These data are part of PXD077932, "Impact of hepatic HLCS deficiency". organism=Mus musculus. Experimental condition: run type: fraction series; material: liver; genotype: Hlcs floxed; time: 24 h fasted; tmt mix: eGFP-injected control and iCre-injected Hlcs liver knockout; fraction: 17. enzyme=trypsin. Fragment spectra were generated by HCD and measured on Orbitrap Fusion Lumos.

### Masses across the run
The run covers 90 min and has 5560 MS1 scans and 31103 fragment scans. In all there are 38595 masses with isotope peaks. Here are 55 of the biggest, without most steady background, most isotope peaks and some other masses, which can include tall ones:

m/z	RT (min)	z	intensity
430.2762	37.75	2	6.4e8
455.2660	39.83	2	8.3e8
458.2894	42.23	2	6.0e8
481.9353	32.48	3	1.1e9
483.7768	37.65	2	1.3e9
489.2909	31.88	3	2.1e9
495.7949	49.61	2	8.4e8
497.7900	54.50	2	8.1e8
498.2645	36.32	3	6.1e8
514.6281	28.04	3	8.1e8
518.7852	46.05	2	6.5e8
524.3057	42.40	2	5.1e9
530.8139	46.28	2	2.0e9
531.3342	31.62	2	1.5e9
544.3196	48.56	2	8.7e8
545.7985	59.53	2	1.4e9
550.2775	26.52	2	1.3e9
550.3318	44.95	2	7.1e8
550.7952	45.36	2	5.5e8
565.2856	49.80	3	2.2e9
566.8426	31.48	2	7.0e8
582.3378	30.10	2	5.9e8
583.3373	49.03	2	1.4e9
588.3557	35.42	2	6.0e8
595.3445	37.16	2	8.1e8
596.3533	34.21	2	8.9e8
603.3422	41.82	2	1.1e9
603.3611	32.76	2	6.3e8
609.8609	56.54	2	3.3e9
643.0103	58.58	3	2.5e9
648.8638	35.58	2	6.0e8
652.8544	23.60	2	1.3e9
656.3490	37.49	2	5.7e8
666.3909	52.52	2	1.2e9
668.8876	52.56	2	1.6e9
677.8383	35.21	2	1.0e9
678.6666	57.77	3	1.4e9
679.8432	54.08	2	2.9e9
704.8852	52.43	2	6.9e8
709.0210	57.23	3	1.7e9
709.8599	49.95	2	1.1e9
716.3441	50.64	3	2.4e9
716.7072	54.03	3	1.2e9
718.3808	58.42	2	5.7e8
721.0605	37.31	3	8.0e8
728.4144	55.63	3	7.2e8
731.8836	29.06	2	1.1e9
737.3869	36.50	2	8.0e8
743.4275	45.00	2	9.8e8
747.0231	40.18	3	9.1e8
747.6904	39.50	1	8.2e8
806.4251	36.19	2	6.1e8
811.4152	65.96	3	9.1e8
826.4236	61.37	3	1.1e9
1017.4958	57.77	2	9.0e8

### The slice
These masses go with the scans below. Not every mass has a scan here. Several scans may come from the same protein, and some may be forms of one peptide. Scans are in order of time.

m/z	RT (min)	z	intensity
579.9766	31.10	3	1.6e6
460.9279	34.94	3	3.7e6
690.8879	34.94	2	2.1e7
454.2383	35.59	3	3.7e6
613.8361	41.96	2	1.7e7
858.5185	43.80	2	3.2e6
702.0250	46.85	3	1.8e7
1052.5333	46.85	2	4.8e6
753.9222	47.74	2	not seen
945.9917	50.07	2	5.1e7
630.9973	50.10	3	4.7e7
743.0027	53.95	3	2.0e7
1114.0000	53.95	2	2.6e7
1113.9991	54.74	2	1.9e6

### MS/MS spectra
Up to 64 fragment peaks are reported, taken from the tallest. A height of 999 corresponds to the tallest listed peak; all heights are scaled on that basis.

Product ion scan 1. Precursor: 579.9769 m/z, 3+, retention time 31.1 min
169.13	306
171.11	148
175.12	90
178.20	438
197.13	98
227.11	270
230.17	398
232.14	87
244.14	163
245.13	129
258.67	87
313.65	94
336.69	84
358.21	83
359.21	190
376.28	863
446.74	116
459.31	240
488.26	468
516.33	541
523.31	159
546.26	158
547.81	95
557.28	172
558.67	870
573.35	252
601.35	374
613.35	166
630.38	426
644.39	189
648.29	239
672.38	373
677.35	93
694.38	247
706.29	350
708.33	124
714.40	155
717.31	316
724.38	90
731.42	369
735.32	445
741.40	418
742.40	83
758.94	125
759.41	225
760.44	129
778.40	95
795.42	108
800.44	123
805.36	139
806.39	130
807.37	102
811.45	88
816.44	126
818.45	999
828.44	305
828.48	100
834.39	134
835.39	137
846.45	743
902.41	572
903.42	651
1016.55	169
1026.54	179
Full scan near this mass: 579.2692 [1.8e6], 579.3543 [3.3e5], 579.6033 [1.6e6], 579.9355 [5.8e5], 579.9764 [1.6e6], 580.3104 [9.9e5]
Matched peaks: 376.28 y_1 +K(+229.16) | 523.31 y_2 +M(+15.99) | 694.38 y_4 +NG | 795.42 y_5 +T | 446.74 y_6²⁺ +P | 244.14 b_2 +SR | 488.26 b_4 +PF | 601.35 b_5 +I | 672.38 b_6 +A | 336.69 b_6²⁺ | 759.41 b_7 +S | 846.45 b_8 +S | 459.31 y_2-CH4SO | 516.33 y_3-CH4SO | 630.38 y_4-CH4SO | 677.35 y_4-NH3 | 778.40 y_5-NH3 | 828.48 y_6-CH4SO | 227.11 b_2-NH3 | 741.40 b_7-H2O | 828.44 b_8-H2O | 1026.54 b_10-H2O | 573.35 a_5 | 644.39 a_6 | 731.42 a_7 | 818.45 a_8 | 358.21 int(PFI) | 230.17 cleaved tag
Matches:
  SRPFIASSPTNGM(+15.99)K(+229.16): secure

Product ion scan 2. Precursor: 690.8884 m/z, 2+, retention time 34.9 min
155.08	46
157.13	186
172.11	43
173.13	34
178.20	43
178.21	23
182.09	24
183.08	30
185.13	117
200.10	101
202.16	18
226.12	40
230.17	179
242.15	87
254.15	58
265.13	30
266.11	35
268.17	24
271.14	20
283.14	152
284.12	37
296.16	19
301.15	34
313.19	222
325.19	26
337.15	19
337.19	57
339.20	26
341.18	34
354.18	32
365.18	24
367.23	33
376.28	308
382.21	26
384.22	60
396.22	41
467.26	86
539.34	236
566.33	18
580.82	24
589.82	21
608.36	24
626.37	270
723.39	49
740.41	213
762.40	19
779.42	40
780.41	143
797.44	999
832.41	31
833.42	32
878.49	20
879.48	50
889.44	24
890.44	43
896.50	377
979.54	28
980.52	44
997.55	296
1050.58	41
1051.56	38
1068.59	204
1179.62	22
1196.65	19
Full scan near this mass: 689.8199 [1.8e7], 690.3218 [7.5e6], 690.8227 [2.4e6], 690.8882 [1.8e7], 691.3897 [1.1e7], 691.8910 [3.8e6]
Matched peaks: 376.28 y_1 +K(+229.16) | 539.34 y_2 +Y | 626.37 y_3 +S | 740.41 y_4 +N | 797.44 y_5 +G | 896.50 y_6 +V | 997.55 y_7 +T | 1068.59 y_8 +A | 1196.65 y_9 +Q | 185.13 b_2 +AL | 313.19 b_3 +Q | 384.22 b_4 +A | 608.36 y_3-H2O | 723.39 y_4-NH3 | 779.42 y_5-H2O | 780.41 y_5-NH3 | 878.49 y_6-H2O | 879.48 y_6-NH3 | 979.54 y_7-H2O | 980.52 y_7-NH3 | 1050.58 y_8-H2O | 1051.56 y_8-NH3 | 1179.62 y_9-NH3 | 589.82 y_9-H2O²⁺ | 296.16 b_3-NH3 | 467.26 b_5-H2O | 566.33 b_6-H2O | 157.13 a_2 | 172.11 int(QA-CO) | 200.10 int(QA) | 242.15 int(LQ) | 271.14 int(VGN) | 283.14 int(QAT-H2O) | 301.15 int(QAT) | 230.17 cleaved tag
Matches:
  ALQATVGNSYK(+229.16): secure

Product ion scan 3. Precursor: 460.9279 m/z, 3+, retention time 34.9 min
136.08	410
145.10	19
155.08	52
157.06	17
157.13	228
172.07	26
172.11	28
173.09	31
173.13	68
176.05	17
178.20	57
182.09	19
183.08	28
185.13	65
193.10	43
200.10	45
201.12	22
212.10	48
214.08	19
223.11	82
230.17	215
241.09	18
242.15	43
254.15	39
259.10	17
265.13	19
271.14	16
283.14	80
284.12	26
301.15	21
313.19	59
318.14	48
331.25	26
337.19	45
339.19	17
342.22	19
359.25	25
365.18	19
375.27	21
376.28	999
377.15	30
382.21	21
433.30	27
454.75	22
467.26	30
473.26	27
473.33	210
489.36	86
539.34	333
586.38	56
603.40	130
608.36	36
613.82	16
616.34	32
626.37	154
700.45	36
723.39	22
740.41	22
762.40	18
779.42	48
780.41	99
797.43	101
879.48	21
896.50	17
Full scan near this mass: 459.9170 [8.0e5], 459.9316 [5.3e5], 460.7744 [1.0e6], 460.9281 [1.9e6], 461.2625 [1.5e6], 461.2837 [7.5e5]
The same neutral mass as scan 2, at another charge and at about the same time. Recurring here: that scan's b_2, b_3, y_1, y_2, y_3, y_4, y_5 and y_6.
Matched peaks: 376.28 y_1 +K(+229.16) | 539.34 y_2 +Y | 626.37 y_3 +S | 740.41 y_4 +N | 797.43 y_5 +G | 896.50 y_6 +V | 185.13 b_2 +AL | 313.19 b_3 +Q | 359.25 y_1-NH3 | 608.36 y_3-H2O | 723.39 y_4-NH3 | 779.42 y_5-H2O | 780.41 y_5-NH3 | 879.48 y_6-NH3 | 467.26 b_5-H2O | 157.13 a_2 | 145.10 int(AT-CO) | 155.08 int(AT-H2O) | 172.07 int(GN) | 172.11 int(QA-CO) | 173.09 int(AT) | 173.13 int(TV-CO) | 200.10 int(QA) | 201.12 int(TV) | 241.09 int(GNS-H2O) | 242.15 int(LQ) | 259.10 int(GNS) | 271.14 int(VGN) | 283.14 int(QAT-H2O) | 301.15 int(QAT) | 136.08 imm(Y) | 230.17 cleaved tag
Matches:
  ALQATVGNSYK(+229.16): secure

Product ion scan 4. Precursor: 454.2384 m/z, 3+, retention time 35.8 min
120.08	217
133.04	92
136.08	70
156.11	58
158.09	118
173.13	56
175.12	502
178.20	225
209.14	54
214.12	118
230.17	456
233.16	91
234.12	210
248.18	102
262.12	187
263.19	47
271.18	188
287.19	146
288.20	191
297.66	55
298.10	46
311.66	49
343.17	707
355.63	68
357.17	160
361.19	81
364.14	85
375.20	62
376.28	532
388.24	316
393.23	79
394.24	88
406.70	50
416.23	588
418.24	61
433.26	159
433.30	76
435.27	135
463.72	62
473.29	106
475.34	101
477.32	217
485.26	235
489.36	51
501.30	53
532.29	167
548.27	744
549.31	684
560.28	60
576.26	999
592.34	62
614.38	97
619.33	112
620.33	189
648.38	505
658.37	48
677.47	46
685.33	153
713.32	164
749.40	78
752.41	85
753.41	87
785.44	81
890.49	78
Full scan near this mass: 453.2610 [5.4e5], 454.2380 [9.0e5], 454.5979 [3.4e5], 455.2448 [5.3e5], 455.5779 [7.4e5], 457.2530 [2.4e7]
Matched peaks: 175.12 y_1 +R | 288.20 y_2 +I | 435.27 y_3 +F | 549.31 y_4 +N | 648.38 y_5 +V | 785.44 y_6 +H | 287.19 b_1 +(+229.16)-G | 416.23 b_2 +E | 576.26 b_3 +C(+57.02) | 713.32 b_4 +H | 357.17 b_4²⁺ | 406.70 b_5²⁺ +V | 463.72 b_6²⁺ +N | 158.09 y_1-NH3 | 271.18 y_2-NH3 | 418.24 y_3-NH3 | 532.29 y_4-NH3 | 388.24 a_2 | 548.27 a_3 | 685.33 a_4 | 214.12 int(VN) | 234.12 int(NF-CO) | 262.12 int(NF) | 298.10 int(C(+57.02)H) | 361.19 int(VNF) | 375.20 int(NFI) | 120.08 imm(F) | 133.04 imm(C(cam)) | 230.17 cleaved tag
Matches:
  (+229.16)-GEC(+57.02)HVNFIR: secure

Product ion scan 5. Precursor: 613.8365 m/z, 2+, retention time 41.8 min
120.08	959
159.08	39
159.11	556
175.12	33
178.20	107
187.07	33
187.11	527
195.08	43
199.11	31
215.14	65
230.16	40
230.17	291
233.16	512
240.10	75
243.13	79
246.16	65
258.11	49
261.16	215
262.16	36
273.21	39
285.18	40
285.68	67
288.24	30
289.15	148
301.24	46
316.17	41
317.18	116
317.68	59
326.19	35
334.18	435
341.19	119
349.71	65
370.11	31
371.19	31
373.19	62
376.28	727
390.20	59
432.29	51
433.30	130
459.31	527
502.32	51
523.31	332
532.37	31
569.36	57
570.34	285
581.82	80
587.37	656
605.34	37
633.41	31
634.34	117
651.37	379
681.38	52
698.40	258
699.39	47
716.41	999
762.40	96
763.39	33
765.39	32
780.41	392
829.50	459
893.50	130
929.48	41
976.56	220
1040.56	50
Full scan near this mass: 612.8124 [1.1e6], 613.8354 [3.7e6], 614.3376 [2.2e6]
Matched peaks: 376.28 y_1 +K(+229.16) | 523.31 y_2 +M(+15.99) | 651.37 y_3 +Q | 780.41 y_4 +E | 893.50 y_5 +L | 1040.56 y_6 +F | 187.11 b_2 +SV | 334.18 b_3 +F | 459.31 y_2-CH4SO | 587.37 y_3-CH4SO | 634.34 y_3-NH3 | 716.41 y_4-CH4SO | 762.40 y_4-H2O | 763.39 y_4-NH3 | 829.50 y_5-CH4SO | 976.56 y_6-CH4SO | 316.17 b_3-H2O | 159.11 a_2 | 215.14 int(LE-CO) | 233.16 int(FL-CO) | 240.10 int(EQ-H2O) | 243.13 int(LE) | 258.11 int(EQ) | 261.16 int(FL) | 371.19 int(LEQ) | 390.20 int(FLE) | 120.08 imm(F) | 230.17 cleaved tag
Matches:
  SVFLEQM(+15.99)K(+229.16): secure

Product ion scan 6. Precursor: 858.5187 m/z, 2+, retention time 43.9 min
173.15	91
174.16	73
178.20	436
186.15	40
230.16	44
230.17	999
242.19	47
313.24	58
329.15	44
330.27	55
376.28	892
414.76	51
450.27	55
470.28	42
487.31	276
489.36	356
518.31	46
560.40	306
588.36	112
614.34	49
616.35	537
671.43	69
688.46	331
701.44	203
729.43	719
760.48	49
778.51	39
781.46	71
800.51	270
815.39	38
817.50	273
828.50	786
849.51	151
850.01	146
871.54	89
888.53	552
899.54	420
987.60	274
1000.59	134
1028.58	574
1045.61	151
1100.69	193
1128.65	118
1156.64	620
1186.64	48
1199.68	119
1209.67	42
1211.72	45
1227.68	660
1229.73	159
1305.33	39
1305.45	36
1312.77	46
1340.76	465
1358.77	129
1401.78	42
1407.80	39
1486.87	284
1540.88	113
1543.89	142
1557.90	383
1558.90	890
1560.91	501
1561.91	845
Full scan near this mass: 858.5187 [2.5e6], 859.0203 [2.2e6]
Matched peaks: 376.28 y_1 +K(+229.16) | 489.36 y_2 +I | 560.40 y_3 +A | 688.46 y_4 +Q | 817.50 y_5 +E | 888.53 y_6 +A | 987.60 y_7 +V | 1100.69 y_8 +L | 1229.73 y_9 +E | 1358.77 y_10 +E | 487.31 b_2 +K(+229.16)E | 616.35 b_3 +E | 729.43 b_4 +L | 828.50 b_5 +V | 414.76 b_5²⁺ | 899.54 b_6 +A | 450.27 b_6²⁺ | 1028.58 b_7 +E | 1156.64 b_8 +Q | 1227.68 b_9 +A | 614.34 b_9²⁺ | 1340.76 b_10 +I | 671.43 y_4-NH3 | 1211.72 y_9-H2O | 470.28 b_2-NH3 | 1209.67 b_9-H2O | 330.27 a_1 | 588.36 a_3 | 701.44 a_4 | 800.51 a_5 | 871.54 a_6 | 1000.59 a_7 | 1128.65 a_8 | 1199.68 a_9 | 1312.77 a_10 | 849.51 precursor-H2O²⁺ | 850.01 precursor-NH3²⁺ | 329.15 int(AEQ) | 230.17 cleaved tag
Matches:
  K(+229.16)EELVAEQAIK(+229.16): favoured
  (+229.16)-KEELVAEQAIK(+229.16): outside chance

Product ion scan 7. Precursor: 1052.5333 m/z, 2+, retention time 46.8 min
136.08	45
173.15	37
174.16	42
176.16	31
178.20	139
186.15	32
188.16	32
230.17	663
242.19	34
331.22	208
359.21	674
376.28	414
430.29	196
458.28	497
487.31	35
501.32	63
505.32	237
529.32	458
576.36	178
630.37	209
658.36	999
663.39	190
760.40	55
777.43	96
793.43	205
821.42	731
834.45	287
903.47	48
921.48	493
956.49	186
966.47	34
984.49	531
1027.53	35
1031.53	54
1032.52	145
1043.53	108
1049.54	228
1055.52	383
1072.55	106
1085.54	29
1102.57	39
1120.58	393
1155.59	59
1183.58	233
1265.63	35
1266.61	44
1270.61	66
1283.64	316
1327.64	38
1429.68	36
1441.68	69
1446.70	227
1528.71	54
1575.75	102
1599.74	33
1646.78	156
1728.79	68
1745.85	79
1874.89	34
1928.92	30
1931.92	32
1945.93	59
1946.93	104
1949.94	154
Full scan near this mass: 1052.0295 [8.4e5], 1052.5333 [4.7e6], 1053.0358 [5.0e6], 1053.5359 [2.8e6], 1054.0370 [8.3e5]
Matched peaks: 376.28 y_1 +K(+229.16) | 505.32 y_2 +E | 576.36 y_3 +A | 663.39 y_4 +S | 777.43 y_5 +N | 834.45 y_6 +G | 921.48 y_7 +S | 1049.54 y_8 +Q | 1120.58 y_9 +A | 1283.64 y_10 +Y | 1446.70 y_11 +Y | 1575.75 y_12 +E | 1646.78 y_13 +A | 1745.85 y_14 +V | 359.21 b_1 +(+229.16)-E | 458.28 b_2 +V | 529.32 b_3 +A | 658.36 b_4 +E | 821.42 b_5 +Y | 984.49 b_6 +Y | 1055.52 b_7 +A | 1183.58 b_8 +Q | 1270.61 b_9 +S | 1327.64 b_10 +G | 1441.68 b_11 +N | 1528.71 b_12 +S | 1599.74 b_13 +A | 1728.79 b_14 +E | 487.31 y_2-H2O | 760.40 y_5-NH3 | 903.47 y_7-H2O | 1031.53 y_8-H2O | 1032.52 y_8-NH3 | 1102.57 y_9-H2O | 1265.63 y_10-H2O | 1266.61 y_10-NH3 | 1429.68 y_11-NH3 | 966.47 b_6-H2O | 331.22 a_1 | 430.29 a_2 | 501.32 a_3 | 630.37 a_4 | 793.43 a_5 | 956.49 a_6 | 1027.53 a_7 | 1155.59 a_8 | 1043.53 precursor-H2O²⁺ | 136.08 imm(Y) | 230.17 cleaved tag
Matches:
  (+229.16)-EVAEYYAQSGNSAEK(+229.16): secure

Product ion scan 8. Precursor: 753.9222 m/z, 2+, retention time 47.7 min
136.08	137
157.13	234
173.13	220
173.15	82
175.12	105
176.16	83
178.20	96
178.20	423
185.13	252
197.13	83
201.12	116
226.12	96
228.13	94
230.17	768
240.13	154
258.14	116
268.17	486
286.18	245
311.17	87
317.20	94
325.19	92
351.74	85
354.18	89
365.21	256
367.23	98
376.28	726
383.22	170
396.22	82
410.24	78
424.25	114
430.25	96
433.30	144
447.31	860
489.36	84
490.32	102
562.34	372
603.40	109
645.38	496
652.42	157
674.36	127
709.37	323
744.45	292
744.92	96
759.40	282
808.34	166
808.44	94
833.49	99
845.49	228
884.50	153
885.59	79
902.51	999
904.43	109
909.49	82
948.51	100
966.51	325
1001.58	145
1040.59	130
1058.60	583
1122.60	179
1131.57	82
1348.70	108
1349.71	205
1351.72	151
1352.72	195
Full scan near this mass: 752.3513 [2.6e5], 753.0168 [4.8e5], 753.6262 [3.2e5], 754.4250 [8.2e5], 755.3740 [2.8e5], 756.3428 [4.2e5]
Matched peaks: 376.28 y_1 +K(+229.16) | 490.32 y_2 +N | 603.40 y_3 +L | 833.49 y_5 +ET | 948.51 y_6 +N(+0.98) | 317.20 b_1 +(+229.16)-S | 674.36 b_4 +LEN(+0.98) | 1131.57 b_8 | 744.92 precursor-H2O²⁺ | 230.17 cleaved tag
Matches:
  (+229.16)-SLEN(+0.98)ETLNK(+229.16): favoured

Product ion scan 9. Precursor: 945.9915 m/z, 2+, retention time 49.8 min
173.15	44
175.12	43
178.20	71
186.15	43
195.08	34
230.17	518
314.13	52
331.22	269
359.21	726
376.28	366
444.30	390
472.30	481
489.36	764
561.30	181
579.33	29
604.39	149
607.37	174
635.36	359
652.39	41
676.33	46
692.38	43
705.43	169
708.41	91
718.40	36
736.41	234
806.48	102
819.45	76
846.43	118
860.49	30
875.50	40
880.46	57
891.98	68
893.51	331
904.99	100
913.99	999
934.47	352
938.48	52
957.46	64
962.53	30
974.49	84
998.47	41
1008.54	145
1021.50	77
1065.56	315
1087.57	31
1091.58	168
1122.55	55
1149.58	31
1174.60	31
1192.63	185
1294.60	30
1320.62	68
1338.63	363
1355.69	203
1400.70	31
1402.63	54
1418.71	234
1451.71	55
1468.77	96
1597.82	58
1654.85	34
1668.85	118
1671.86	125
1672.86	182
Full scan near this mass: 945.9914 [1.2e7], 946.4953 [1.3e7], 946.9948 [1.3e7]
Matched peaks: 376.28 y_1 +K(+229.16) | 489.36 y_2 +I | 604.39 y_3 +D | 705.43 y_4 +T | 806.48 y_5 +T | 893.51 y_6 +S | 1008.54 y_7 +D | 359.21 b_1 +(+229.16)-E | 472.30 b_2 +I | 635.36 b_3 +Y | 736.41 b_4 +T | 998.47 b_6 +M(+15.99)D | 1402.63 b_10 | 875.50 y_6-H2O | 1091.58 y_8-CH4SO | 1192.63 y_9-CH4SO | 1355.69 y_10-CH4SO | 1468.77 y_11-CH4SO | 718.40 b_4-H2O | 819.45 b_5-CH4SO | 934.47 b_6-CH4SO | 1021.50 b_7-CH4SO | 1122.55 b_8-CH4SO | 1338.63 b_10-CH4SO | 1451.71 b_11-CH4SO | 331.22 a_1 | 444.30 a_2 | 607.37 a_3 | 708.41 a_4 | 913.99 precursor-CH4SO²⁺ | 230.17 cleaved tag
Matches:
  (+229.16)-EIYTM(+15.99)DSTTDIK(+229.16): secure

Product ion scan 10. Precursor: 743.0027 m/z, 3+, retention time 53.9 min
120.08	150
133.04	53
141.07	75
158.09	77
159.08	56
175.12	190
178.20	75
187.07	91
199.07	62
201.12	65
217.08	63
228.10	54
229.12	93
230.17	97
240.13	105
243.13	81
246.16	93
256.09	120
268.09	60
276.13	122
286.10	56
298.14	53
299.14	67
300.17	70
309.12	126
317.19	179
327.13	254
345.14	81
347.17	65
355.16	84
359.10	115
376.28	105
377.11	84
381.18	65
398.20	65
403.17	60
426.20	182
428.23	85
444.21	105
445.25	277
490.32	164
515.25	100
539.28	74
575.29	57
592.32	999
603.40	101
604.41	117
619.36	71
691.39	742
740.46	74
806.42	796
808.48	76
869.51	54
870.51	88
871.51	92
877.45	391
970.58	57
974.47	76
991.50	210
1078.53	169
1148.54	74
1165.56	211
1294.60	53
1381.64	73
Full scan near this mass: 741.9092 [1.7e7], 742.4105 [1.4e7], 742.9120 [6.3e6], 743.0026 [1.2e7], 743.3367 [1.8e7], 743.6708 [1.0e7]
Matched peaks: 175.12 y_1 +R | 246.16 y_2 +A | 317.19 y_3 +A | 445.25 y_4 +Q | 592.32 y_5 +F | 691.39 y_6 +V | 806.42 y_7 +D | 877.45 y_8 +A | 991.50 y_9 +N | 1078.53 y_10 +S | 1165.56 y_11 +S | 1294.60 y_12 +E | 1381.64 y_13 +S | 187.07 b_2 +AD | 345.14 b_4 +GT | 444.21 b_5 +V | 158.09 y_1-NH3 | 300.17 y_3-NH3 | 428.23 y_4-NH3 | 575.29 y_5-NH3 | 974.47 y_9-NH3 | 1148.54 y_11-NH3 | 327.13 b_4-H2O | 426.20 b_5-H2O | 539.28 b_6-H2O | 159.08 a_2 | 199.07 int(SE-H2O) | 201.12 int(TV) | 217.08 int(SE) | 243.13 int(LE) | 276.13 int(FQ) | 347.17 int(FQA) | 359.10 int(EC(+57.02)S-H2O) | 377.11 int(EC(+57.02)S) | 403.17 int(LEC(+57.02)) | 120.08 imm(F) | 133.04 imm(C(cam))
Matches:
  ADGTVLEC(+57.02)SESSNADVFQAAR: secure

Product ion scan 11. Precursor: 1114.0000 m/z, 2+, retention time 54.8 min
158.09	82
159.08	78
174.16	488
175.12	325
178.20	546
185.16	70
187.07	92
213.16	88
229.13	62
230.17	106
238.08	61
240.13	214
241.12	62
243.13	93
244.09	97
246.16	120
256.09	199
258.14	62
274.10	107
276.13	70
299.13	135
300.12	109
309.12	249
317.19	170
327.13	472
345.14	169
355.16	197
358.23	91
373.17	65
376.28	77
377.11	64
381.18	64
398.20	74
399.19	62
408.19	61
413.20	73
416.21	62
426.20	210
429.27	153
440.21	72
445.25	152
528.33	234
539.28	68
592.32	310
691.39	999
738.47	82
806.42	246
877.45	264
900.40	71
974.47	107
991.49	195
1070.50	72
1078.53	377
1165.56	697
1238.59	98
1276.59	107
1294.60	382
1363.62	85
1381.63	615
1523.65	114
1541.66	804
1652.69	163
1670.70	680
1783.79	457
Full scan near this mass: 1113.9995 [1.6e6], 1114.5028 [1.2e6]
The same neutral mass as scan 10, at another charge. Recurring here: scan 10's y_6, y_7, y_8, y_9, y_10, y_11, y_12 and y_13.
Matched peaks: 175.12 y_1 +R | 246.16 y_2 +A | 317.19 y_3 +A | 445.25 y_4 +Q | 592.32 y_5 +F | 691.39 y_6 +V | 806.42 y_7 +D | 877.45 y_8 +A | 991.49 y_9 +N | 1078.53 y_10 +S | 1165.56 y_11 +S | 1294.60 y_12 +E | 1381.63 y_13 +S | 1541.66 y_14 +C(+57.02) | 1670.70 y_15 +E | 1783.79 y_16 +L | 187.07 b_2 +AD | 244.09 b_3 +G | 345.14 b_4 +T | 158.09 y_1-NH3 | 229.13 y_2-NH3 | 974.47 y_9-NH3 | 1276.59 y_12-H2O | 1363.62 y_13-H2O | 1523.65 y_14-H2O | 1652.69 y_15-H2O | 327.13 b_4-H2O | 426.20 b_5-H2O | 539.28 b_6-H2O | 159.08 a_2 | 185.16 int(VL-CO) | 213.16 int(VL) | 240.13 int(GTV-H2O) | 243.13 int(LE) | 256.09 int(DGT-H2O) | 258.14 int(GTV) | 274.10 int(DGT) | 276.13 int(FQ) | 373.17 int(DGTV) | 377.11 int(EC(+57.02)S)
Matches:
  ADGTVLEC(+57.02)SESSNADVFQAAR: secure

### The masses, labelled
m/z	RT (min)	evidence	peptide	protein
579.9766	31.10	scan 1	SRPFIASSPTNGM(+15.99)K(+229.16)	Manba
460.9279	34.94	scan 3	ALQATVGNSYK(+229.16)	Lamp1
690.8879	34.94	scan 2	ALQATVGNSYK(+229.16)	Lamp1
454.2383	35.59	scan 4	(+229.16)-GEC(+57.02)HVNFIR	Manba
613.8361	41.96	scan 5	SVFLEQM(+15.99)K(+229.16)	Bzw1
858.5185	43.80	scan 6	K(+229.16)EELVAEQAIK(+229.16) (site uncertain)	Bzw1 (or a close relative)
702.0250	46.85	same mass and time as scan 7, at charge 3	(+229.16)-EVAEYYAQSGNSAEK(+229.16)	Acad11
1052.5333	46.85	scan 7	(+229.16)-EVAEYYAQSGNSAEK(+229.16)	Acad11
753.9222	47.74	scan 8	(+229.16)-SLEN(+0.98)ETLNK(+229.16) (uncertain)	Eif4b, if the peptide is right
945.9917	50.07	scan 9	(+229.16)-EIYTM(+15.99)DSTTDIK(+229.16)	Lamp1
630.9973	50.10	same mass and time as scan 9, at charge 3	(+229.16)-EIYTM(+15.99)DSTTDIK(+229.16)	Lamp1
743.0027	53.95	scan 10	ADGTVLEC(+57.02)SESSNADVFQAAR	Gulo
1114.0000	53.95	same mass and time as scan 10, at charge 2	ADGTVLEC(+57.02)SESSNADVFQAAR	Gulo
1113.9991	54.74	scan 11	ADGTVLEC(+57.02)SESSNADVFQAAR	Gulo

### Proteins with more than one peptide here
- Scans 1 and 4: 2 peptides of Beta-mannosidase (Manba, Q8K2I4). These scans cover residues 174-182 and 499-512 of its 879 residues.
- Scans 2, 3 and 9: 2 peptides of Lysosome-associated membrane glycoprotein 1 (Lamp1, P11438). These scans cover residues 129-140 and 316-326 of its 406 residues.
- Scans 5 and 6: 2 peptides of eIF5-mimic protein 2 (Bzw1, Q9CQC6). These scans cover residues 309-319 and 391-398 of its 419 residues. 1 of the peptides could also come from a close relative.